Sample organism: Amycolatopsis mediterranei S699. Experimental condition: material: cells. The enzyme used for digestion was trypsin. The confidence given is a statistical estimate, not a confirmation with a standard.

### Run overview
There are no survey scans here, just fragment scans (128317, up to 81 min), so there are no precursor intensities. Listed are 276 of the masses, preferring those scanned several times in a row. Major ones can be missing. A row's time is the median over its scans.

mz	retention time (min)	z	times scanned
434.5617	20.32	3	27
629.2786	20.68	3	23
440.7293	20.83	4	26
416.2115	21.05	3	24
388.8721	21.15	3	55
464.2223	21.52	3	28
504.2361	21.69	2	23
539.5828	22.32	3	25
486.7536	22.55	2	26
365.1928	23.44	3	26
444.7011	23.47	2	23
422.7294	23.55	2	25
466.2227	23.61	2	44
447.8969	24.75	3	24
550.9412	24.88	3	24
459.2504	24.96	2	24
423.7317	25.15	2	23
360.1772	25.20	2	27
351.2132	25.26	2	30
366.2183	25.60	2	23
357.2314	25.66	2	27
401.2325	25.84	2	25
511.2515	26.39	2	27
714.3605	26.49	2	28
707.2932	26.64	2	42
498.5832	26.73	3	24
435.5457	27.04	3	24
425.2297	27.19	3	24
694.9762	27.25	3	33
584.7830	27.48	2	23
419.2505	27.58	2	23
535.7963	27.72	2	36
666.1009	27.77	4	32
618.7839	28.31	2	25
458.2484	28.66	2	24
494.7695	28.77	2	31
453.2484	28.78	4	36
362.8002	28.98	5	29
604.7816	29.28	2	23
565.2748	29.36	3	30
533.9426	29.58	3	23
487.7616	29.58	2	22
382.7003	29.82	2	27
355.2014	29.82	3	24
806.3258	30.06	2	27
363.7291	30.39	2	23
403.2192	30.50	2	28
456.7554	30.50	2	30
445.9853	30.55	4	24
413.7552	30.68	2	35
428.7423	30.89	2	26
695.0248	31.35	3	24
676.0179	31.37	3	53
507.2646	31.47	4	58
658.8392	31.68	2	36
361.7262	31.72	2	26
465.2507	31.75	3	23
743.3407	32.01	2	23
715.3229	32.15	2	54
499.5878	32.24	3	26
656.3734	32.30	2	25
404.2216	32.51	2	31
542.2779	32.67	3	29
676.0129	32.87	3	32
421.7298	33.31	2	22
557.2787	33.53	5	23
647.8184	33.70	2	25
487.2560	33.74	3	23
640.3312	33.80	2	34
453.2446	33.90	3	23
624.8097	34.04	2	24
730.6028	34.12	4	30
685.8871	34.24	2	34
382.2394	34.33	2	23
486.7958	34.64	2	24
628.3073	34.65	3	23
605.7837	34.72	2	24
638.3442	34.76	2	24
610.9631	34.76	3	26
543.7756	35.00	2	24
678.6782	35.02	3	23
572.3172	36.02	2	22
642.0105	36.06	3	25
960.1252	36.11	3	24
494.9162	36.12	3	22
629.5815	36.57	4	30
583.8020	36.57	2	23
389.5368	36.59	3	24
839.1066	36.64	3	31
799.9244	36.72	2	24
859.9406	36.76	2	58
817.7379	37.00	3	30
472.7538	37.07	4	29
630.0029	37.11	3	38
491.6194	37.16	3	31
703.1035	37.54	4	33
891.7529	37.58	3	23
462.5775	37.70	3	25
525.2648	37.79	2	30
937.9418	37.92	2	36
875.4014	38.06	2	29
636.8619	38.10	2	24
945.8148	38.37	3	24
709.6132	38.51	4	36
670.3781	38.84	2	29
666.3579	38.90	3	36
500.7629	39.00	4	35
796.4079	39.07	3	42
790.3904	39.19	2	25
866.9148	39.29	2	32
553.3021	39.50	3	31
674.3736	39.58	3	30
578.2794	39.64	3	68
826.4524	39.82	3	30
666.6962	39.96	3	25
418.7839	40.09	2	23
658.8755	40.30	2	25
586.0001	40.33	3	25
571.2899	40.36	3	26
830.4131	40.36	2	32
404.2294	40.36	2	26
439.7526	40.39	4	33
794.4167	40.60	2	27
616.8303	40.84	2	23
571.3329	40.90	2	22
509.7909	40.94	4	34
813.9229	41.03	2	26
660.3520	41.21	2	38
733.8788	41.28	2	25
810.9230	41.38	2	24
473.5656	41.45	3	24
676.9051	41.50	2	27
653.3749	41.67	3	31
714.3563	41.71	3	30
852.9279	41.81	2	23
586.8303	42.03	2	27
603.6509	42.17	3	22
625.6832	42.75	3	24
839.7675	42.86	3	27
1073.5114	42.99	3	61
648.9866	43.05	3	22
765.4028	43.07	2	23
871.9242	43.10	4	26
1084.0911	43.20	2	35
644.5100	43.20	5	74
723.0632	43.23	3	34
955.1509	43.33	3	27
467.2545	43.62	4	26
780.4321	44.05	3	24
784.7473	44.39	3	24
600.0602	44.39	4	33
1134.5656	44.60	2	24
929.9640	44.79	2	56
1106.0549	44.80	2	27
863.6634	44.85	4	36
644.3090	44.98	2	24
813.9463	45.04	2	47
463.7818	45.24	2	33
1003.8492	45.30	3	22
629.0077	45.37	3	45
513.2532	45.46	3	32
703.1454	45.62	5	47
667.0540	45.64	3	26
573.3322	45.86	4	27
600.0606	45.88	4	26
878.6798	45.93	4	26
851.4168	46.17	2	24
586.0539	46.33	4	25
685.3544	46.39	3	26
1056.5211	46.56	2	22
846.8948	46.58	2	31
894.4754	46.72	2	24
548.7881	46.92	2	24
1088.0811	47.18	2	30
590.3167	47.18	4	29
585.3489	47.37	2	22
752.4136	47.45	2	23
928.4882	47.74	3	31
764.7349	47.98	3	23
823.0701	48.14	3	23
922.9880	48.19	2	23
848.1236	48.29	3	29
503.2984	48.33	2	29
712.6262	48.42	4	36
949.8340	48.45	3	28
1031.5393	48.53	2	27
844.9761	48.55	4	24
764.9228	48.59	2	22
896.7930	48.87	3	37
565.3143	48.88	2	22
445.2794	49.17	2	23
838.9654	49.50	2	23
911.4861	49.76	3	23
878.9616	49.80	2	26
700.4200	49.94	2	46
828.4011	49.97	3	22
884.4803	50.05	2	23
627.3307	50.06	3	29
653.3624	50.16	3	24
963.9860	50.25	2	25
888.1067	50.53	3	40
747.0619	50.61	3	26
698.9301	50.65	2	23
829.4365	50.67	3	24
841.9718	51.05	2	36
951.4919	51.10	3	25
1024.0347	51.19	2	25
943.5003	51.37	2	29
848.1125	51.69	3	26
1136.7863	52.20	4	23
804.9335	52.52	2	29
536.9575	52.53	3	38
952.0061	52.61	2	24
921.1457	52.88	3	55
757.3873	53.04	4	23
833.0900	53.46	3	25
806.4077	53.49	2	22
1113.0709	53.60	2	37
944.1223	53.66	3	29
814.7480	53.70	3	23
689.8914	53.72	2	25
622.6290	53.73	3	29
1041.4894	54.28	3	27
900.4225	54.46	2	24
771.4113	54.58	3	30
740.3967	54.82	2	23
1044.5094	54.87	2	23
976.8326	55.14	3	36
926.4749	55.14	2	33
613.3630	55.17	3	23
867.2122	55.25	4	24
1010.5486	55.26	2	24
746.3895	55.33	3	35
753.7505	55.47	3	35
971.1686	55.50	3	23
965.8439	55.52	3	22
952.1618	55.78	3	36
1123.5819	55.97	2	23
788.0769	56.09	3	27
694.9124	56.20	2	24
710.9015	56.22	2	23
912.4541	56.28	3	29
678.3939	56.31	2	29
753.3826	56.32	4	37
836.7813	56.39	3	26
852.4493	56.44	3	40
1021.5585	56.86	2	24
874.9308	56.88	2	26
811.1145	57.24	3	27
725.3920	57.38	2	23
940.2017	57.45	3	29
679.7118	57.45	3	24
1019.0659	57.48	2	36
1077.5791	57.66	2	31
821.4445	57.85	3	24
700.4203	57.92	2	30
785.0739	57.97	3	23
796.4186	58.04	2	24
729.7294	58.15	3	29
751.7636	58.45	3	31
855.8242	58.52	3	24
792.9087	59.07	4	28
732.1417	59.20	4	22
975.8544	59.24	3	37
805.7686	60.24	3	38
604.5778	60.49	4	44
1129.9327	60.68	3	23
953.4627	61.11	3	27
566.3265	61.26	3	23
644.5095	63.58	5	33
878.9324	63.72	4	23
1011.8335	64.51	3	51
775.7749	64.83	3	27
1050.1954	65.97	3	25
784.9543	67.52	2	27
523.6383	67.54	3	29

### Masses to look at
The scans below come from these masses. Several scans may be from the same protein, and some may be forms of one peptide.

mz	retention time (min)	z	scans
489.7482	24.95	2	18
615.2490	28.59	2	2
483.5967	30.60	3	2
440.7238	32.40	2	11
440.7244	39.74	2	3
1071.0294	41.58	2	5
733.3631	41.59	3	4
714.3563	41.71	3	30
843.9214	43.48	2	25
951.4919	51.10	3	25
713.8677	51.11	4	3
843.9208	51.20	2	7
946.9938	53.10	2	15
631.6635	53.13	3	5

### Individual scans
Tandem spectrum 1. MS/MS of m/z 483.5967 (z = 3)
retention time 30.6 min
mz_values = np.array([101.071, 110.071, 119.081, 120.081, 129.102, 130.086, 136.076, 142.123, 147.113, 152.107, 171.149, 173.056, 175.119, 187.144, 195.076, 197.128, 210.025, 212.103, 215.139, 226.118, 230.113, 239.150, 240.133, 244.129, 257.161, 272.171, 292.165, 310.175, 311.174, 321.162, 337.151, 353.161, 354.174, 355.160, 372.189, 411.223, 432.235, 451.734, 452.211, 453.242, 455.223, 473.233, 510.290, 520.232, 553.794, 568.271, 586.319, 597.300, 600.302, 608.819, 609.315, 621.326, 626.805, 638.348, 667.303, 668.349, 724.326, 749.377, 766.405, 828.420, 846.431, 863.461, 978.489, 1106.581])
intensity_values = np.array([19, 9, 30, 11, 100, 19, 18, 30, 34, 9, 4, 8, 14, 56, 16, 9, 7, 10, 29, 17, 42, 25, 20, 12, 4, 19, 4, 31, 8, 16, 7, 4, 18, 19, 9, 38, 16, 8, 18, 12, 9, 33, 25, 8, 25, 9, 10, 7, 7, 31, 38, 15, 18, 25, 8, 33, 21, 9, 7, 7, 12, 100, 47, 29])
Interpretation: ITQKDPQQVTYK, probability 99%
From: Dipeptide/oligopeptide ABC transporter periplasmic protein (RAM_41245, A0A9R0P5V1)
Annotated peaks:
* 147.113 = y1+
* 310.175 = y2+
* 411.223 = y3+
* 510.290 = y4+
* 638.348 = y5+
* 766.405 = y6+
* 863.461 = y7+
* 432.235 = y7++
* 978.489 = y8+
* 1106.581 = y9+
* 553.794 = y9++
* 668.349 = y11++
* 215.139 = b2+
* 586.319 = b5+
* 129.102 = y1-H2O+
* 130.086 = y1-NH3+
* 292.165 = y2-H2O+
* 621.326 = y5-NH3+
* 749.377 = y6-NH3+
* 846.431 = y7-NH3+
* 608.819 = y10-H2O++
* 609.315 = y10-NH3++
* 197.128 = b2-H2O+
* 187.144 = a2+
* 212.103 = internal TQ-H2O
* 226.118 = internal PQ
* 230.113 = internal TQ
* 244.129 = internal KD
* 257.161 = internal QK
* 354.174 = internal PQQ
* 372.189 = internal QKD
* 453.242 = internal PQQV
* 473.233 = internal TQKD
* 101.071 = immonium Q
* 136.076 = immonium Y

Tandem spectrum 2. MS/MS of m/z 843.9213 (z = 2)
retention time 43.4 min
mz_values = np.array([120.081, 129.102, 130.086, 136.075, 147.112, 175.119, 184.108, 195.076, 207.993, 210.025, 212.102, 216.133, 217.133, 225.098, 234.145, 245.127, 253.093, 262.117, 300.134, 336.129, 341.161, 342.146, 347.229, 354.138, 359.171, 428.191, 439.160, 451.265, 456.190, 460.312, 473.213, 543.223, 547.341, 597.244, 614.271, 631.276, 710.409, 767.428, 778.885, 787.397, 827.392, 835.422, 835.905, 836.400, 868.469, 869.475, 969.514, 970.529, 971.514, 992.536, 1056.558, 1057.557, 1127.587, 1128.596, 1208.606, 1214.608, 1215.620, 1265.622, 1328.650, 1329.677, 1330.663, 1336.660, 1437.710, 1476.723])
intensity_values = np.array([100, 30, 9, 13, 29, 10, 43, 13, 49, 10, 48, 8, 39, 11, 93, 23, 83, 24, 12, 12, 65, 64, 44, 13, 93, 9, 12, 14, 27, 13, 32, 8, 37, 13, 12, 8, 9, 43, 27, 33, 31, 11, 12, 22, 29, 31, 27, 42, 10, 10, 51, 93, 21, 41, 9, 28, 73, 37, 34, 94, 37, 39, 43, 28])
Interpretation: NPFNSASTTGYSLISK, probability 99%
From: Dipeptide/oligopeptide ABC transporter periplasmic protein (RAM_41245, A0A9R0P5V1)
Annotated peaks:
* 147.112 = y1+
* 234.145 = y2+
* 347.229 = y3+
* 460.312 = y4+
* 547.341 = y5+
* 710.409 = y6+
* 767.428 = y7+
* 868.469 = y8+
* 969.514 = y9+
* 1056.558 = y10+
* 1127.587 = y11+
* 1214.608 = y12+
* 1328.650 = y13+
* 212.102 = b2+
* 359.171 = b3+
* 473.213 = b4+
* 631.276 = b6+
* 129.102 = y1-H2O+
* 130.086 = y1-NH3+
* 216.133 = y2-H2O+
* 195.076 = b2-NH3+
* 341.161 = b3-H2O+
* 342.146 = b3-NH3+
* 456.190 = b4-NH3+
* 543.223 = b5-NH3+
* 184.108 = a2+
* 835.422 = parent-NH3++
* 217.133 = internal PF-CO
* 245.127 = internal PF
* 262.117 = internal FN
* 120.081 = immonium F
* 136.075 = immonium Y
* 869.475 = y8+ isotope

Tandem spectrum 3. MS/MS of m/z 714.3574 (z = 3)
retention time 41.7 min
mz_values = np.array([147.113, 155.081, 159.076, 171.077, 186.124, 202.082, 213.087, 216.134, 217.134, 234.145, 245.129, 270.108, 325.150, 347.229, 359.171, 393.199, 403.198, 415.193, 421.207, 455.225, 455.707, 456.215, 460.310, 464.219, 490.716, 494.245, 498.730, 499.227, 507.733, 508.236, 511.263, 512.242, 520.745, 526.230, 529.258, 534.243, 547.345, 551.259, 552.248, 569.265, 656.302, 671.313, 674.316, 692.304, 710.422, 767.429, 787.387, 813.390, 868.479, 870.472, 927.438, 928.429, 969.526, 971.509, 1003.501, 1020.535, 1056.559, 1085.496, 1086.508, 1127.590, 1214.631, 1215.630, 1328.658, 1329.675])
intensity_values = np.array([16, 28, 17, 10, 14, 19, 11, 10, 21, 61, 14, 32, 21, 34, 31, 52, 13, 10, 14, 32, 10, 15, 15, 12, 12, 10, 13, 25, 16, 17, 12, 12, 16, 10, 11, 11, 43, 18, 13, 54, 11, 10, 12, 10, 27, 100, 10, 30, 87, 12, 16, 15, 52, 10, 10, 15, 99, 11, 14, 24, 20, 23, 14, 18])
Compared with scan 2, this peptide measures about 454.22 Da heavier. The peaks in common include scan 2's y5+, y7+, y8+, y9+, y10+, y11+, y12+ and y13+. Shifted by that mass: scan 2's b3+ to 813.390 (b8+ here), b4+ to 927.438 (b9+ here), b6+ to 1085.496 (b11+ here).
Interpretation: GPDGKNPFNSASTTGYSLISK, probability 99%
From: Dipeptide/oligopeptide ABC transporter periplasmic protein (RAM_41245, A0A9R0P5V1)
Annotated peaks:
* 147.113 = y1+
* 234.145 = y2+
* 347.229 = y3+
* 460.310 = y4+
* 547.345 = y5+
* 767.429 = y7+
* 868.479 = y8+
* 969.526 = y9+
* 1056.559 = y10+
* 1127.590 = y11+
* 1214.631 = y12+
* 1328.658 = y13+
* 155.081 = b2+
* 270.108 = b3+
* 455.225 = b5+
* 569.265 = b6+
* 813.390 = b8+
* 927.438 = b9+
* 464.219 = b9++
* 507.733 = b10++
* 1085.496 = b11+
* 216.134 = y2-H2O+
* 551.259 = b6-H2O+
* 552.248 = b6-NH3+
* 325.150 = b7-NH3++
* 455.707 = b9-NH3++
* 498.730 = b10-H2O++
* 499.227 = b10-NH3++
* 534.243 = b11-H2O++
* 159.076 = internal SA
* 186.124 = internal GK
* 202.082 = internal NS
* 213.087 = internal PD
* 217.134 = internal PF-CO
* 245.129 = internal PF
* 359.171 = internal NPF
* 415.193 = internal DGKN
* 421.207 = internal GYSL
* 512.242 = internal PDGKN
* 508.236 = b10++ isotope
* 1086.508 = b11+ isotope
* 1215.630 = y12+ isotope

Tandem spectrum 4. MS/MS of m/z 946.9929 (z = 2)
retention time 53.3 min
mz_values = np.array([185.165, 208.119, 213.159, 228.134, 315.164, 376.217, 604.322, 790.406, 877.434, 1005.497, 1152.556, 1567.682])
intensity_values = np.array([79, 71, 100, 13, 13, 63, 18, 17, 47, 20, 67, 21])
Interpretation: VLLNSDVFQSWDITQK, probability 90%
From: Dipeptide/oligopeptide ABC transporter periplasmic protein (RAM_41245, A0A9R0P5V1)
Annotated peaks:
* 376.217 = y3+
* 604.322 = y5+
* 790.406 = y6+
* 877.434 = y7+
* 1005.497 = y8+
* 1152.556 = y9+
* 213.159 = b2+
* 185.165 = a2+
* 228.134 = internal LN
* 315.164 = internal LNS

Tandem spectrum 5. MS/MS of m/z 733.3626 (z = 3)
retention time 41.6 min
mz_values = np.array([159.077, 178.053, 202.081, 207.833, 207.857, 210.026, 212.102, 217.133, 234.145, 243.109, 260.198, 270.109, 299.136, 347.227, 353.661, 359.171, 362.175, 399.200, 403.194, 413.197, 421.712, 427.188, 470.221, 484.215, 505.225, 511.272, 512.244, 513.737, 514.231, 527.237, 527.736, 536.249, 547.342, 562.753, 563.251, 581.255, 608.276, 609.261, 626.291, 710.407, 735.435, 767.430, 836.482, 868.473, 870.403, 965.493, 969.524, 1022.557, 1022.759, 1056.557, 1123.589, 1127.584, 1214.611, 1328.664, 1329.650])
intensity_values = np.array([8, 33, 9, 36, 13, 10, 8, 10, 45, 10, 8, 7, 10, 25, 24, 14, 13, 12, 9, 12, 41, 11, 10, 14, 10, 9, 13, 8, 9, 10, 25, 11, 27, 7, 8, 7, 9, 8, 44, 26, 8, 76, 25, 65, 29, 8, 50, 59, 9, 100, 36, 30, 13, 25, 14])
Against scan 3, this peptide measures about 57.02 Da heavier. The peaks in common include scan 3's y5+, y7+, y8+, y9+, y10+, y11+, y12+ and y13+. Moved by the same mass, divided by the ion's charge: scan 3's b2+ to 212.102, b5+ to 512.244, b6+ to 626.291, b8+ to 870.403, b10++ to 536.249.
Interpretation: [+57.0215]-GPDGKNPFNSASTTGYSLISK, probability 65%; else GPD[+57.0215]GKNPFNSASTTGYSLISK, probability 5%; else another sequence or form, probability 30%
From: Dipeptide/oligopeptide ABC transporter periplasmic protein (RAM_41245, A0A9R0P5V1), if the peptide is right
Annotated peaks, taking the likeliest candidate:
* 234.145 = y2+
* 347.227 = y3+
* 547.342 = y5+
* 710.407 = y6+
* 767.430 = y7+
* 868.473 = y8+
* 969.524 = y9+
* 1056.557 = y10+
* 1127.584 = y11+
* 1214.611 = y12+
* 1328.664 = y13+
* 212.102 = b2+
* 512.244 = b5+
* 626.291 = b6+
* 362.175 = b7++
* 870.403 = b8+
* 536.249 = b10++
* 608.276 = b6-H2O+
* 609.261 = b6-NH3+
* 353.661 = b7-NH3++
* 427.188 = b8-NH3++
* 484.215 = b9-NH3++
* 527.237 = b10-H2O++
* 527.736 = b10-NH3++
* 562.753 = b11-H2O++
* 563.251 = b11-NH3++
* 299.136 = a3+
* 159.077 = internal SA
* 202.081 = internal NS
* 270.109 = internal PDG
* 359.171 = internal NPF

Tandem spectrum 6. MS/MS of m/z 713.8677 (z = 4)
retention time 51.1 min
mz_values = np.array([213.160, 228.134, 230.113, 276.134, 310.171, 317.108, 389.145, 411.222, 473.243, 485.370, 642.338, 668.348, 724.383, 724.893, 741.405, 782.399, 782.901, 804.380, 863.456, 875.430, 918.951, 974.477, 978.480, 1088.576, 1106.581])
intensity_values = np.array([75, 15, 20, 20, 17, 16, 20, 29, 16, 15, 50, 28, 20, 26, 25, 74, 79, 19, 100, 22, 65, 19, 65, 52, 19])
Compared with scan 1, the neutral mass is about 1403.67 Da heavier. Recurring here: that scan's y2+, y3+, y7+, y8+, y9+ and y11++.
Interpretation: VLLNSDVFQSWDITQKDPQQVTYK, probability 99%
From: Dipeptide/oligopeptide ABC transporter periplasmic protein (RAM_41245, A0A9R0P5V1)
Annotated peaks:
* 310.171 = y2+
* 411.222 = y3+
* 863.456 = y7+
* 978.480 = y8+
* 1106.581 = y9+
* 668.348 = y11++
* 724.893 = y12++
* 782.399 = y13++
* 875.430 = y14++
* 918.951 = y15++
* 213.160 = b2+
* 642.338 = b6+
* 741.405 = b7+
* 1088.576 = y9-H2O+
* 974.477 = y16-NH3++
* 724.383 = b7-NH3+
* 228.134 = internal LN
* 230.113 = internal TQ
* 276.134 = internal FQ
* 317.108 = internal NSD
* 389.145 = internal SWD
* 782.901 = y13++ isotope

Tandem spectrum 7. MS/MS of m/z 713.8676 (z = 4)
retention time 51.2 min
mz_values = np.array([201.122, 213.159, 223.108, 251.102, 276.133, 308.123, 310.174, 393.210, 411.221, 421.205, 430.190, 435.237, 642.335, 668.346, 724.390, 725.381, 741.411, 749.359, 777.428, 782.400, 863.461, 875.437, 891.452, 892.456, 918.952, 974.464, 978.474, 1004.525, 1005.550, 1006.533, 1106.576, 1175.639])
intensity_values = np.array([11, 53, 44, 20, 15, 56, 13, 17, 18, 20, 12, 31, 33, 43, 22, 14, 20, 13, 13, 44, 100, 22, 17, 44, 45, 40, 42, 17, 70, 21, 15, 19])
Same precursor as scan 6 and at about the same time. Recurring here: scan 6's y3+, y7+, y8+, y9+, y11++, y13++, y14++ and y15++.
Interpretation: VLLNSDVFQSWDITQKDPQQVTYK, probability 99%
From: Dipeptide/oligopeptide ABC transporter periplasmic protein (RAM_41245, A0A9R0P5V1)
Annotated peaks:
* 310.174 = y2+
* 411.221 = y3+
* 863.461 = y7+
* 978.474 = y8+
* 1106.576 = y9+
* 668.346 = y11++
* 782.400 = y13++
* 875.437 = y14++
* 918.952 = y15++
* 213.159 = b2+
* 642.335 = b6+
* 741.411 = b7+
* 393.210 = y3-H2O+
* 974.464 = y16-NH3++
* 724.390 = b7-NH3+
* 201.122 = internal VT
* 276.133 = internal FQ
* 430.190 = internal LNSD

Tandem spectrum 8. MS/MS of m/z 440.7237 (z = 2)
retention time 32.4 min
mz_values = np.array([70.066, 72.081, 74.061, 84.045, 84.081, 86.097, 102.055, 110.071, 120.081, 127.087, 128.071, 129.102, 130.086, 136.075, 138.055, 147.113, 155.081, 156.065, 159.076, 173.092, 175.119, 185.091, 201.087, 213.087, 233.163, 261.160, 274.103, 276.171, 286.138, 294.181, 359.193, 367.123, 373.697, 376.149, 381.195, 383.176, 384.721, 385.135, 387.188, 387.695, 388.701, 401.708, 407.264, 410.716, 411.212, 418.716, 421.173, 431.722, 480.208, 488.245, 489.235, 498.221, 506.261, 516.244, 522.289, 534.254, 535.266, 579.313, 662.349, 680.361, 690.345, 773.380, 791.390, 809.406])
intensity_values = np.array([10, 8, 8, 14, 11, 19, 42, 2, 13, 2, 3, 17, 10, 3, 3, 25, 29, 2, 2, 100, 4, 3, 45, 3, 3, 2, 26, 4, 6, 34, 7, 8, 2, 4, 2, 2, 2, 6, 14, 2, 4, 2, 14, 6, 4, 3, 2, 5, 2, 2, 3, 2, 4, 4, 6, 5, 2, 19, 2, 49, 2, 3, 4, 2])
Interpretation: AETGDLFK, probability 99%
From: Dipeptide/oligopeptide ABC transporter periplasmic protein (RAM_41245, A0A9R0P5V1)
Annotated peaks:
* 147.113 = y1+
* 294.181 = y2+
* 407.264 = y3+
* 522.289 = y4+
* 579.313 = y5+
* 680.361 = y6+
* 809.406 = y7+
* 201.087 = b2+
* 129.102 = y1-H2O+
* 130.086 = y1-NH3+
* 276.171 = y2-H2O+
* 662.349 = y6-H2O+
* 791.390 = y7-H2O+
* 173.092 = a2+
* 431.722 = parent-H2O++
* 159.076 = internal TG
* 233.163 = internal LF-CO
* 261.160 = internal LF
* 274.103 = internal TGD
* 286.138 = internal GDL
* 387.188 = internal TGDL
* 74.061 = immonium T
* 84.045 = immonium E-H2O
* 84.081 = immonium K-NH3
* 86.097 = immonium L/I
* 102.055 = immonium E
* 120.081 = immonium F

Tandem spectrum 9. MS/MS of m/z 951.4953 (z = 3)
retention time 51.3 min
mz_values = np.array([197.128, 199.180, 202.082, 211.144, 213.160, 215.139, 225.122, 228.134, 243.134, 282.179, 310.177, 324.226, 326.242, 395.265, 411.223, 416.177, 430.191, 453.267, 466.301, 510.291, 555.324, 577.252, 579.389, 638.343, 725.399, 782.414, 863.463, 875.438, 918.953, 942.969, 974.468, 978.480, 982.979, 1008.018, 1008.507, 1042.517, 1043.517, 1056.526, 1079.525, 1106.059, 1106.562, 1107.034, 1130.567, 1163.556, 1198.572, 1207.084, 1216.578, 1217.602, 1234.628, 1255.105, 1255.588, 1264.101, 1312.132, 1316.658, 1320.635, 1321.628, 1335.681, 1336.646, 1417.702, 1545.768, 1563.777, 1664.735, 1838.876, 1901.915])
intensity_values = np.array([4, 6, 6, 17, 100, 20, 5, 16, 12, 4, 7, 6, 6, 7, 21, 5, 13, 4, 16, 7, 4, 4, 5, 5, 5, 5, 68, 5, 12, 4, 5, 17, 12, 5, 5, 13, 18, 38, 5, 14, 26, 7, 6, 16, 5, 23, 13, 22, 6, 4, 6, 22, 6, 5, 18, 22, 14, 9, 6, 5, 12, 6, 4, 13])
The same neutral mass as scan 6, in a different charge state and at about the same time. The peaks in common include scan 6's y2+, y3+, y7+, y8+, y9+, y13++, y14++ and y15++.
Interpretation: VLLNSDVFQSWDITQKDPQQVTYK, probability 90%
From: Dipeptide/oligopeptide ABC transporter periplasmic protein (RAM_41245, A0A9R0P5V1)
Annotated peaks:
* 310.177 = y2+
* 411.223 = y3+
* 510.291 = y4+
* 638.343 = y5+
* 863.463 = y7+
* 978.480 = y8+
* 1106.562 = y9+
* 1234.628 = y10+
* 1335.681 = y11+
* 1563.777 = y13+
* 782.414 = y13++
* 875.438 = y14++
* 918.953 = y15++
* 982.979 = y16++
* 1056.526 = y17++
* 1106.059 = y18++
* 1163.556 = y19++
* 1207.084 = y20++
* 1264.101 = y21++
* 1320.635 = y22++
* 213.160 = b2+
* 326.242 = b3+
* 1217.602 = y10-NH3+
* 1545.768 = y13-H2O+
* 974.468 = y16-NH3++
* 1198.572 = y20-NH3++
* 1255.105 = y21-H2O++
* 1255.588 = y21-NH3++
* 1312.132 = y22-NH3++
* 197.128 = internal IT-H2O
* 202.082 = internal NS
* 215.139 = internal IT
* 228.134 = internal LN
* 416.177 = internal NSDV
* 430.191 = internal LNSD

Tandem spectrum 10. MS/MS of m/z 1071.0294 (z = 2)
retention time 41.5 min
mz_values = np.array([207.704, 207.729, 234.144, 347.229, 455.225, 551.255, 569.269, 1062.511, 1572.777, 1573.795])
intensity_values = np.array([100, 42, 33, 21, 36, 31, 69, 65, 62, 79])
The same neutral mass as scan 3, in a different charge state and at about the same time. Shared peaks include scan 3's b5+, b6+, y2+ and y3+.
Interpretation: GPDGKNPFNSASTTGYSLISK, probability 60%; else another sequence or form, probability 40%
From: Dipeptide/oligopeptide ABC transporter periplasmic protein (RAM_41245, A0A9R0P5V1), if the peptide is right
Annotated peaks:
* 234.144 = y2+
* 347.229 = y3+
* 1572.777 = y15+
* 455.225 = b5+
* 569.269 = b6+
* 551.255 = b6-H2O+
* 1062.511 = parent-NH3++

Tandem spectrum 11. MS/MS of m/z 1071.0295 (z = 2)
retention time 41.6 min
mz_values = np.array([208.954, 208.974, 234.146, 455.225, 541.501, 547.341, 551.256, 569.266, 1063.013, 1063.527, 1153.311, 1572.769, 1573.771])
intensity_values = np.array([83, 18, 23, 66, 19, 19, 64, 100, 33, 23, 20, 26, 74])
The same neutral mass as scan 3, in a different charge state and at about the same time. Recurring here: scan 3's b5+, b6+, y2+ and y5+.
Interpretation: GPDGKNPFNSASTTGYSLISK, probability 60%; else another sequence or form, probability 40%
From: Dipeptide/oligopeptide ABC transporter periplasmic protein (RAM_41245, A0A9R0P5V1), if the peptide is right
Annotated peaks:
* 234.146 = y2+
* 547.341 = y5+
* 1572.769 = y15+
* 455.225 = b5+
* 569.266 = b6+
* 551.256 = b6-H2O+

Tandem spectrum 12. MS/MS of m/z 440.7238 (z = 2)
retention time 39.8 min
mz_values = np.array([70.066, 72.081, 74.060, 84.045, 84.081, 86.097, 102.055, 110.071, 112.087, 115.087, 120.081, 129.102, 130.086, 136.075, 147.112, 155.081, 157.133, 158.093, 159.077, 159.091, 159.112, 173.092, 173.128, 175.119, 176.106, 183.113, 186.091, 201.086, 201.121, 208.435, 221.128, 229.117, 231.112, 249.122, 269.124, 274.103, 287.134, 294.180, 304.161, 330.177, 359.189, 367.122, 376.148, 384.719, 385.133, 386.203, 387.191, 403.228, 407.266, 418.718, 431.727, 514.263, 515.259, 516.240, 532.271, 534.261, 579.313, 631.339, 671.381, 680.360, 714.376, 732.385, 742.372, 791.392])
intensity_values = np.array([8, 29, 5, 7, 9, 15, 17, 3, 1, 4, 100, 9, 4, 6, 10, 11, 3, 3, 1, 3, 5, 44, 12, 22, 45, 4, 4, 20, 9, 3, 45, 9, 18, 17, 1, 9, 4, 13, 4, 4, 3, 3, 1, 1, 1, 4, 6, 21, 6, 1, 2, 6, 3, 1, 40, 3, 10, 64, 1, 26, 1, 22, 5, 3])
Same precursor as scan 8, but 7 min later. The peaks in common include that scan's b2+, y1+, y2+, y3+, y5+ and y6+.
Interpretation: AETGDLFK, probability 99%
From: Dipeptide/oligopeptide ABC transporter periplasmic protein (RAM_41245, A0A9R0P5V1)
Annotated peaks:
* 147.112 = y1+
* 294.180 = y2+
* 407.266 = y3+
* 579.313 = y5+
* 680.360 = y6+
* 201.086 = b2+
* 129.102 = y1-H2O+
* 130.086 = y1-NH3+
* 791.392 = y7-H2O+
* 173.092 = a2+
* 274.103 = internal TGD
* 74.060 = immonium T
* 84.045 = immonium E-H2O
* 84.081 = immonium K-NH3
* 86.097 = immonium L/I
* 102.055 = immonium E
* 120.081 = immonium F

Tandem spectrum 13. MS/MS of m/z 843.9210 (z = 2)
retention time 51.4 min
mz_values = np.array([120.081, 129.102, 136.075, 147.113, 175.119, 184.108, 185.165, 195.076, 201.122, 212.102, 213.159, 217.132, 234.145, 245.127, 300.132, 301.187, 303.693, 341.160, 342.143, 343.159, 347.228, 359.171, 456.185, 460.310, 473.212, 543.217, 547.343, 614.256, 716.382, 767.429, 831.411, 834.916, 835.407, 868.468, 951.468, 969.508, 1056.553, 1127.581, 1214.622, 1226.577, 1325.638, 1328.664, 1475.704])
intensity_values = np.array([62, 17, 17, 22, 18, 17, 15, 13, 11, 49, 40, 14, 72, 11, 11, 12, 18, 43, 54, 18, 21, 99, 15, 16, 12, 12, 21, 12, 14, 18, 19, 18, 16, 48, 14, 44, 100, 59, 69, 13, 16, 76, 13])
The same precursor as scan 2, but 8 min later. Shared peaks include scan 2's y5+, y7+, y8+, y9+, y10+, y11+, y12+ and y13+.
Interpretation: NPFNSASTTGYSLISK, probability 99%
From: Dipeptide/oligopeptide ABC transporter periplasmic protein (RAM_41245, A0A9R0P5V1)
Annotated peaks:
* 147.113 = y1+
* 234.145 = y2+
* 347.228 = y3+
* 460.310 = y4+
* 547.343 = y5+
* 767.429 = y7+
* 868.468 = y8+
* 969.508 = y9+
* 1056.553 = y10+
* 1127.581 = y11+
* 1214.622 = y12+
* 1328.664 = y13+
* 212.102 = b2+
* 359.171 = b3+
* 473.212 = b4+
* 129.102 = y1-H2O+
* 195.076 = b2-NH3+
* 341.160 = b3-H2O+
* 342.143 = b3-NH3+
* 456.185 = b4-NH3+
* 543.217 = b5-NH3+
* 614.256 = b6-NH3+
* 184.108 = a2+
* 834.916 = parent-H2O++
* 835.407 = parent-NH3++
* 201.122 = internal SL
* 217.132 = internal PF-CO
* 245.127 = internal PF
* 120.081 = immonium F
* 136.075 = immonium Y

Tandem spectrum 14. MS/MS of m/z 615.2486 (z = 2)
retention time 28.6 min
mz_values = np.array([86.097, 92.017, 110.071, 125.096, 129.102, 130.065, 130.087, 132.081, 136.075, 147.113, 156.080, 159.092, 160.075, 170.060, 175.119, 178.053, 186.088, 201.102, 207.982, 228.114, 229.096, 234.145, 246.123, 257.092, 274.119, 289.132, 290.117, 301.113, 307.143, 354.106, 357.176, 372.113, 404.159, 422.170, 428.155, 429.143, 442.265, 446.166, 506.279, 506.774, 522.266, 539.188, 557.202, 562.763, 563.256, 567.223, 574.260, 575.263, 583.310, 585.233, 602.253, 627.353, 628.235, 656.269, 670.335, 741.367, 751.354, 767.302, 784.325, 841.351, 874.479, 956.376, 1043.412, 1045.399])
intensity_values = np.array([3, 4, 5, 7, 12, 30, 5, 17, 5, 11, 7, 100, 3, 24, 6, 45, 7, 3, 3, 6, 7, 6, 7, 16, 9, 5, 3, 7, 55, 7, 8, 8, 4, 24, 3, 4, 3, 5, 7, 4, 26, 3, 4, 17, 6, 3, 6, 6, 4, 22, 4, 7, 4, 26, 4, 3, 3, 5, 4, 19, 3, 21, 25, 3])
Interpretation: WSDGQAYDC[+57.0215]K, probability 99%
From: Dipeptide/oligopeptide ABC transporter periplasmic protein (RAM_41245, A0A9R0P5V1)
Annotated peaks:
* 147.113 = y1+
* 307.143 = y2+
* 422.170 = y3+
* 585.233 = y4+
* 656.269 = y5+
* 784.325 = y6+
* 841.351 = y7+
* 956.376 = y8+
* 1043.412 = y9+
* 274.119 = b2+
* 446.166 = b4+
* 129.102 = y1-H2O+
* 130.087 = y1-NH3+
* 289.132 = y2-H2O+
* 290.117 = y2-NH3+
* 404.159 = y3-H2O+
* 567.223 = y4-H2O+
* 767.302 = y6-NH3+
* 428.155 = b4-H2O+
* 557.202 = b5-NH3+
* 628.235 = b6-NH3+
* 246.123 = a2+
* 186.088 = internal GQ
* 301.113 = internal DGQ
* 136.075 = immonium Y
* 159.092 = immonium W

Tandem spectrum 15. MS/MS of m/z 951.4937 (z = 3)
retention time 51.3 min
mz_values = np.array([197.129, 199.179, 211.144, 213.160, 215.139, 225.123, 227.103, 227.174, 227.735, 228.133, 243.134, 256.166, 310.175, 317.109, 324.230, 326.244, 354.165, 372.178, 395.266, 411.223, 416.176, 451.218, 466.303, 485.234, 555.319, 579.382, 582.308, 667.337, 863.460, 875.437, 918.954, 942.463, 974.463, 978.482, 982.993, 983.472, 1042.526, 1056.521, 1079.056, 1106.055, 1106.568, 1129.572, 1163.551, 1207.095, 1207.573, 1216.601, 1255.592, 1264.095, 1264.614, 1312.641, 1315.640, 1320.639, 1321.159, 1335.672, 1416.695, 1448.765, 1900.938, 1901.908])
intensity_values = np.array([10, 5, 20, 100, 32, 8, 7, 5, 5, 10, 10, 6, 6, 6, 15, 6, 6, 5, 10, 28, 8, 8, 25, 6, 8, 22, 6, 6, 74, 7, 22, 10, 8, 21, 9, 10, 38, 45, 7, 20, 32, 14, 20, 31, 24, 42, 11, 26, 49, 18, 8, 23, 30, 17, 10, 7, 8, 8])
Same precursor as scan 9 and at about the same time. Shared peaks include that scan's y15++, y16++, y17++, y18++, y19++, y20++, y21++ and y22++.
Interpretation: VLLNSDVFQSWDITQKDPQQVTYK, probability 90%
From: Dipeptide/oligopeptide ABC transporter periplasmic protein (RAM_41245, A0A9R0P5V1)
Annotated peaks:
* 310.175 = y2+
* 411.223 = y3+
* 863.460 = y7+
* 978.482 = y8+
* 1106.568 = y9+
* 1335.672 = y11+
* 1448.765 = y12+
* 875.437 = y14++
* 918.954 = y15++
* 982.993 = y16++
* 1056.521 = y17++
* 1106.055 = y18++
* 1163.551 = y19++
* 1207.095 = y20++
* 1264.095 = y21++
* 1320.639 = y22++
* 213.160 = b2+
* 326.244 = b3+
* 974.463 = y16-NH3++
* 1255.592 = y21-NH3++
* 197.129 = internal IT-H2O
* 199.179 = internal LL-CO
* 215.139 = internal IT
* 227.174 = internal LL
* 228.133 = internal LN
* 317.109 = internal NSD
* 416.176 = internal NSDV
Apparently also in the isolation window: ELEPLIAALPSATGATVSSPQFDTHAVK, charge 3, m/z 950.84; its peaks: b2+ 243.134, b3+ 372.178, y5+ 555.319, b5+ 582.308, y9+ 1042.526, y19+ 1900.938

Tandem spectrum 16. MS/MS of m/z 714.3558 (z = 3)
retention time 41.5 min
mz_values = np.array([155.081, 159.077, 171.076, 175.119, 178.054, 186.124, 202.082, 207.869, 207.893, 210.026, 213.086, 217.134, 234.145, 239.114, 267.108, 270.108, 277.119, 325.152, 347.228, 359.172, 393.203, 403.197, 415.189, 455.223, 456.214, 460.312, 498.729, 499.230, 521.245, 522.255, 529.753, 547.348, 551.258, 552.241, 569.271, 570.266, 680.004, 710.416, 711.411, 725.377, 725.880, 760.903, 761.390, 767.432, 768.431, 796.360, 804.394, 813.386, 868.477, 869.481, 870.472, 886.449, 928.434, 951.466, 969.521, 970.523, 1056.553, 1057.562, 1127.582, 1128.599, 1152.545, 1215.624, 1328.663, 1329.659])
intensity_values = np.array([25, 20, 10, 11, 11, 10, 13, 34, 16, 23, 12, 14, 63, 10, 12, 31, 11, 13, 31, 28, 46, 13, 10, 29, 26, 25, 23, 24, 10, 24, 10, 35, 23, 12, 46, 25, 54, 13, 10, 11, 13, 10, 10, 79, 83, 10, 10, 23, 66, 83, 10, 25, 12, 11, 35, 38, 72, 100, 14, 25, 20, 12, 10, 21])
The same precursor as scan 3 and at about the same time. The peaks in common include scan 3's y4+, y5+, y7+, y8+, y9+, y10+, y11+ and y13+.
Interpretation: GPDGKNPFNSASTTGYSLISK, probability 99%
From: Dipeptide/oligopeptide ABC transporter periplasmic protein (RAM_41245, A0A9R0P5V1)
Annotated peaks:
* 234.145 = y2+
* 347.228 = y3+
* 460.312 = y4+
* 547.348 = y5+
* 710.416 = y6+
* 767.432 = y7+
* 868.477 = y8+
* 969.521 = y9+
* 1056.553 = y10+
* 1127.582 = y11+
* 1328.663 = y13+
* 155.081 = b2+
* 270.108 = b3+
* 455.223 = b5+
* 569.271 = b6+
* 813.386 = b8+
* 551.258 = b6-H2O+
* 552.241 = b6-NH3+
* 325.152 = b7-NH3++
* 796.360 = b8-NH3+
* 498.729 = b10-H2O++
* 159.077 = internal SA
* 186.124 = internal GK
* 202.082 = internal NS
* 213.086 = internal PD
* 359.172 = internal NPF
* 499.230 = b10-H2O++ isotope
* 970.523 = y9+ isotope

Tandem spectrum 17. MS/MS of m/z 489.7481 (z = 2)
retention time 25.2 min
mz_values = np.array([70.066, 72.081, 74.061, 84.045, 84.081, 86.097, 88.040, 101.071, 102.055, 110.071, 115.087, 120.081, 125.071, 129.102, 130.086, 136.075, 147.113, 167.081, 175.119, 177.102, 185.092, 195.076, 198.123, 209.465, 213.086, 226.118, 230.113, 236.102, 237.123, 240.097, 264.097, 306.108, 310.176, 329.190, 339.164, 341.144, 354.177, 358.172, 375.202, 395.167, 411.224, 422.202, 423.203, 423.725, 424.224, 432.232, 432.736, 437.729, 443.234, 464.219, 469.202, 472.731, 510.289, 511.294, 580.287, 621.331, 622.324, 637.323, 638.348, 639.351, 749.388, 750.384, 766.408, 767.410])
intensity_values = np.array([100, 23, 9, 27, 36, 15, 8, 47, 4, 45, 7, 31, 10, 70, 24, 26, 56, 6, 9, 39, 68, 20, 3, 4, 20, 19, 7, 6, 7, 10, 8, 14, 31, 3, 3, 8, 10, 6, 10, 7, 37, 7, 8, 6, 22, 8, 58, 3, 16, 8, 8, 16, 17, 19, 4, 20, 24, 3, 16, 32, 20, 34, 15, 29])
Compared with scan 1, this peptide measures about 470.29 Da lighter. Recurring here: scan 1's y1+, y2+, y3+, y4+, y5+, y6+ and y7++.
Interpretation: DPQQVTYK, probability 99%
From: Dipeptide/oligopeptide ABC transporter periplasmic protein (RAM_41245, A0A9R0P5V1)
Annotated peaks:
* 147.113 = y1+
* 310.176 = y2+
* 411.224 = y3+
* 510.289 = y4+
* 638.348 = y5+
* 766.408 = y6+
* 432.232 = y7++
* 213.086 = b2+
* 341.144 = b3+
* 469.202 = b4+
* 129.102 = y1-H2O+
* 130.086 = y1-NH3+
* 749.388 = y6-NH3+
* 423.725 = y7-NH3++
* 195.076 = b2-H2O+
* 88.040 = a1+
* 185.092 = a2+
* 198.123 = internal PQ-CO
* 226.118 = internal PQ
* 354.177 = internal PQQ
* 70.066 = immonium P
* 72.081 = immonium V
* 74.061 = immonium T
* 84.045 = immonium Q-NH3
* 84.081 = immonium K-NH3
* 101.071 = immonium Q
* 136.075 = immonium Y

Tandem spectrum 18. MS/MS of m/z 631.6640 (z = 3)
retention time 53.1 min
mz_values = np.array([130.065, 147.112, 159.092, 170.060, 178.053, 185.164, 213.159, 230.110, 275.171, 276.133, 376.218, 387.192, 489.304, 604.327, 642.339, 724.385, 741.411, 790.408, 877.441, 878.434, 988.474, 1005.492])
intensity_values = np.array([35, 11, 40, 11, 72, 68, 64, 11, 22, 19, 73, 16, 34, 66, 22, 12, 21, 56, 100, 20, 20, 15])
Same neutral mass as scan 4, at another charge and at about the same time. Recurring here: scan 4's b2+, y3+, y5+, y6+, y7+ and y8+.
Interpretation: VLLNSDVFQSWDITQK, probability 99%
From: Dipeptide/oligopeptide ABC transporter periplasmic protein (RAM_41245, A0A9R0P5V1)
Annotated peaks:
* 147.112 = y1+
* 275.171 = y2+
* 376.218 = y3+
* 489.304 = y4+
* 604.327 = y5+
* 790.408 = y6+
* 877.441 = y7+
* 1005.492 = y8+
* 213.159 = b2+
* 642.339 = b6+
* 741.411 = b7+
* 387.192 = y6-NH3++
* 988.474 = y8-NH3+
* 724.385 = b7-NH3+
* 185.164 = a2+
* 276.133 = internal FQ
* 159.092 = immonium W

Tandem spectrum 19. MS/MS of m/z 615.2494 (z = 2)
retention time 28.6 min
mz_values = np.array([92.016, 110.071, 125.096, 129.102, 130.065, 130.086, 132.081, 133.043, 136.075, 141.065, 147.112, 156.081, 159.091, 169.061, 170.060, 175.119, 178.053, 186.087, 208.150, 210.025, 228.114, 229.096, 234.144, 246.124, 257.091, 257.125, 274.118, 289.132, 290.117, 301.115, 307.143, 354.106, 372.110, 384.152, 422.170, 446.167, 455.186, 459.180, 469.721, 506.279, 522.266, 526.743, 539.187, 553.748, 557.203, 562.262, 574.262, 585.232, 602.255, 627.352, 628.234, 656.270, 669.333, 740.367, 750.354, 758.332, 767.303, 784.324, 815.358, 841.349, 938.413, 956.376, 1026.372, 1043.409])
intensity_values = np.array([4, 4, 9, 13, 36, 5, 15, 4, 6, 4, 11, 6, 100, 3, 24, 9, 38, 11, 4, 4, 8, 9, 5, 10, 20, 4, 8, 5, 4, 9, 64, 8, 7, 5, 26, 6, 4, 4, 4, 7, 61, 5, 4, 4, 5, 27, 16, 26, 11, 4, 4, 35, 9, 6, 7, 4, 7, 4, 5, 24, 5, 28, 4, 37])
The same precursor as scan 14 and at about the same time. Recurring here: that scan's y2+, y3+, y4+, y5+, y6+, y7+, y8+ and y9+.
Interpretation: WSDGQAYDC[+57.0215]K, probability 99%
From: Dipeptide/oligopeptide ABC transporter periplasmic protein (RAM_41245, A0A9R0P5V1)
Annotated peaks:
* 147.112 = y1+
* 307.143 = y2+
* 422.170 = y3+
* 585.232 = y4+
* 656.270 = y5+
* 784.324 = y6+
* 841.349 = y7+
* 956.376 = y8+
* 1043.409 = y9+
* 274.118 = b2+
* 446.167 = b4+
* 129.102 = y1-H2O+
* 130.086 = y1-NH3+
* 289.132 = y2-H2O+
* 290.117 = y2-NH3+
* 767.303 = y6-NH3+
* 384.152 = y6-NH3++
* 1026.372 = y9-NH3+
* 557.203 = b5-NH3+
* 628.234 = b6-NH3+
* 246.124 = a2+
* 186.087 = internal GQ
* 257.125 = internal GQA
* 301.115 = internal DGQ
* 133.043 = immonium C(cam)
* 136.075 = immonium Y
* 159.091 = immonium W

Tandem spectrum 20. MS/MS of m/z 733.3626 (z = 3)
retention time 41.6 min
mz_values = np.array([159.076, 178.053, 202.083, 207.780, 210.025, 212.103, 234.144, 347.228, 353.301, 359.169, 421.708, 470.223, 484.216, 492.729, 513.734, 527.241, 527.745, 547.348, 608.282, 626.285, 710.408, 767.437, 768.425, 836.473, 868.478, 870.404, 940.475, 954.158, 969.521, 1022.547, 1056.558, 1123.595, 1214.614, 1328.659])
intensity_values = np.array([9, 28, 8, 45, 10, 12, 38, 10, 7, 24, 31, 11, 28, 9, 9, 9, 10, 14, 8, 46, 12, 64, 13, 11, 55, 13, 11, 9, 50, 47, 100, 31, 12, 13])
Compared with scan 3, the neutral mass is about 57.02 Da heavier. Recurring here: scan 3's y3+, y5+, y7+, y8+, y9+, y10+, y12+ and y13+. Shifted by that mass, divided by the ion's charge: scan 3's b2+ to 212.103, b6+ to 626.285, b8+ to 870.404, b9++ to 492.729.
Interpretation: [+57.0215]-GPDGKNPFNSASTTGYSLISK, probability 65%; else GPD[+57.0215]GKNPFNSASTTGYSLISK, probability 5%; else another sequence or form, probability 30%
From: Dipeptide/oligopeptide ABC transporter periplasmic protein (RAM_41245, A0A9R0P5V1), if the peptide is right
Annotated peaks, taking the likeliest candidate:
* 234.144 = y2+
* 347.228 = y3+
* 547.348 = y5+
* 710.408 = y6+
* 767.437 = y7+
* 868.478 = y8+
* 969.521 = y9+
* 1056.558 = y10+
* 1214.614 = y12+
* 1328.659 = y13+
* 212.103 = b2+
* 626.285 = b6+
* 870.404 = b8+
* 492.729 = b9++
* 608.282 = b6-H2O+
* 484.216 = b9-NH3++
* 527.241 = b10-H2O++
* 159.076 = internal SA
* 202.083 = internal NS
* 359.169 = internal NPF
* 527.745 = b10-H2O++ isotope

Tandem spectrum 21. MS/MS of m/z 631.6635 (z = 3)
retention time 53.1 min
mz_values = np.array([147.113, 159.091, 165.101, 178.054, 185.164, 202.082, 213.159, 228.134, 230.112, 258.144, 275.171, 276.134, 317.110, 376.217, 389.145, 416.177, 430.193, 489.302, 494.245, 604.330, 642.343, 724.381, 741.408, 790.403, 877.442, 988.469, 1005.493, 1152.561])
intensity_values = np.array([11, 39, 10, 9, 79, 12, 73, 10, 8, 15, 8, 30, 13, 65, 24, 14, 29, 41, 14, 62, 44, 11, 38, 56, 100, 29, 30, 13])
Same precursor as scan 18 and at about the same time. The peaks in common include that scan's y1+, y2+, y3+, y4+, y5+, y6+, y7+ and y8+.
Interpretation: VLLNSDVFQSWDITQK, probability 99%
From: Dipeptide/oligopeptide ABC transporter periplasmic protein (RAM_41245, A0A9R0P5V1)
Annotated peaks:
* 147.113 = y1+
* 275.171 = y2+
* 376.217 = y3+
* 489.302 = y4+
* 604.330 = y5+
* 790.403 = y6+
* 877.442 = y7+
* 1005.493 = y8+
* 1152.561 = y9+
* 213.159 = b2+
* 642.343 = b6+
* 741.408 = b7+
* 258.144 = y2-NH3+
* 988.469 = y8-NH3+
* 494.245 = y8-H2O++
* 724.381 = b7-NH3+
* 185.164 = a2+
* 202.082 = internal NS
* 228.134 = internal LN
* 230.112 = internal TQ
* 276.134 = internal FQ
* 317.110 = internal NSD
* 389.145 = internal SWD
* 416.177 = internal NSDV
* 430.193 = internal LNSD
* 159.091 = immonium W

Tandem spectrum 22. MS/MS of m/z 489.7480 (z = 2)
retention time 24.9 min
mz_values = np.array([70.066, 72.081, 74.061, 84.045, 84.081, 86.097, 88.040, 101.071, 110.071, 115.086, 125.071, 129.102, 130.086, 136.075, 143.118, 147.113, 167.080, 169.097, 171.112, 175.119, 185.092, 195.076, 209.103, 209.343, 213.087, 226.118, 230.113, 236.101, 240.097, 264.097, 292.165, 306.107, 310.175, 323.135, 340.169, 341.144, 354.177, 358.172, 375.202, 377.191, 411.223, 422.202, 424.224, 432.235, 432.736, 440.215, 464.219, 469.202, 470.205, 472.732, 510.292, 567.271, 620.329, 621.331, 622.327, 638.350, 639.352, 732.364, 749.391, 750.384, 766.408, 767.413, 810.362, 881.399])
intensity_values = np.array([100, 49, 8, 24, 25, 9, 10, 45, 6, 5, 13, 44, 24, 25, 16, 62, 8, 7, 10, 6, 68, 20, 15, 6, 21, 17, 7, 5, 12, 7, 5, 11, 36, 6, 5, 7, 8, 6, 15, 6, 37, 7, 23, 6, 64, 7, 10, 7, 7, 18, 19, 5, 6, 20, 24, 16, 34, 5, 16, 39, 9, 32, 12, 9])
Same precursor as scan 17 and at about the same time. The peaks in common include scan 17's b4+, y1+, y2+, y3+, y4+, y5+, y6+ and y7++.
Interpretation: DPQQVTYK, probability 99%
From: Dipeptide/oligopeptide ABC transporter periplasmic protein (RAM_41245, A0A9R0P5V1)
Annotated peaks:
* 147.113 = y1+
* 310.175 = y2+
* 411.223 = y3+
* 510.292 = y4+
* 638.350 = y5+
* 766.408 = y6+
* 432.235 = y7++
* 213.087 = b2+
* 341.144 = b3+
* 469.202 = b4+
* 129.102 = y1-H2O+
* 130.086 = y1-NH3+
* 292.165 = y2-H2O+
* 195.076 = b2-H2O+
* 323.135 = b3-H2O+
* 88.040 = a1+
* 185.092 = a2+
* 226.118 = internal PQ
* 354.177 = internal PQQ
* 70.066 = immonium P
* 72.081 = immonium V
* 74.061 = immonium T
* 84.045 = immonium Q-NH3
* 84.081 = immonium K-NH3
* 101.071 = immonium Q
* 136.075 = immonium Y

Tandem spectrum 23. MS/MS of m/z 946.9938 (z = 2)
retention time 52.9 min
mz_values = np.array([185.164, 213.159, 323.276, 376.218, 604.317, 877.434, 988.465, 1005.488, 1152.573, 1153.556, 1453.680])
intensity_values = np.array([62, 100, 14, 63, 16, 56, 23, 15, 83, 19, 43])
The same precursor as scan 4 and at about the same time. The peaks in common include scan 4's b2+, y3+, y5+, y7+, y8+ and y9+.
Interpretation: VLLNSDVFQSWDITQK, probability 90%
From: Dipeptide/oligopeptide ABC transporter periplasmic protein (RAM_41245, A0A9R0P5V1)
Annotated peaks:
* 376.218 = y3+
* 604.317 = y5+
* 877.434 = y7+
* 1005.488 = y8+
* 1152.573 = y9+
* 1453.680 = y12+
* 213.159 = b2+
* 988.465 = y8-NH3+
* 185.164 = a2+

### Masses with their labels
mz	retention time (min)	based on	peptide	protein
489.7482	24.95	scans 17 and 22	DPQQVTYK	Dipeptide/oligopeptide ABC transporter periplasmic protein (A0A9R0P5V1)
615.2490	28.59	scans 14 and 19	WSDGQAYDC[+57.0215]K	Dipeptide/oligopeptide ABC transporter periplasmic protein (A0A9R0P5V1)
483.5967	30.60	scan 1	ITQKDPQQVTYK	Dipeptide/oligopeptide ABC transporter periplasmic protein (A0A9R0P5V1)
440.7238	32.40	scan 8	AETGDLFK	Dipeptide/oligopeptide ABC transporter periplasmic protein (A0A9R0P5V1)
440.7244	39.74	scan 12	AETGDLFK	Dipeptide/oligopeptide ABC transporter periplasmic protein (A0A9R0P5V1)
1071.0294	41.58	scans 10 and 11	GPDGKNPFNSASTTGYSLISK (uncertain)	Dipeptide/oligopeptide ABC transporter periplasmic protein (A0A9R0P5V1), if the peptide is right
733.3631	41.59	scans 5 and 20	[+57.0215]-GPDGKNPFNSASTTGYSLISK (uncertain)	Dipeptide/oligopeptide ABC transporter periplasmic protein (A0A9R0P5V1), if the peptide is right
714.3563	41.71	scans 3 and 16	GPDGKNPFNSASTTGYSLISK	Dipeptide/oligopeptide ABC transporter periplasmic protein (A0A9R0P5V1)
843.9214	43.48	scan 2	NPFNSASTTGYSLISK	Dipeptide/oligopeptide ABC transporter periplasmic protein (A0A9R0P5V1)
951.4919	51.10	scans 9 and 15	VLLNSDVFQSWDITQKDPQQVTYK	Dipeptide/oligopeptide ABC transporter periplasmic protein (A0A9R0P5V1)
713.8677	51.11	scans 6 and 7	VLLNSDVFQSWDITQKDPQQVTYK	Dipeptide/oligopeptide ABC transporter periplasmic protein (A0A9R0P5V1)
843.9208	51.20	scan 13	NPFNSASTTGYSLISK	Dipeptide/oligopeptide ABC transporter periplasmic protein (A0A9R0P5V1)
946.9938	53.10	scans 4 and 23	VLLNSDVFQSWDITQK	Dipeptide/oligopeptide ABC transporter periplasmic protein (A0A9R0P5V1)
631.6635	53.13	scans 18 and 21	VLLNSDVFQSWDITQK	Dipeptide/oligopeptide ABC transporter periplasmic protein (A0A9R0P5V1)

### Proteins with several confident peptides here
- Scans 1, 2, 3, 4, 6, 7, 8, 9, 12, 13, 14, 15, 16, 17, 18, 19, 21, 22 and 23: 8 peptides of Dipeptide/oligopeptide ABC transporter periplasmic protein (RAM_41245, A0A9R0P5V1). These scans cover residues 41-48, 102-125, 132-141 and 156-176 of its 594 residues. Scans 5, 10, 11 and 20 may belong here too.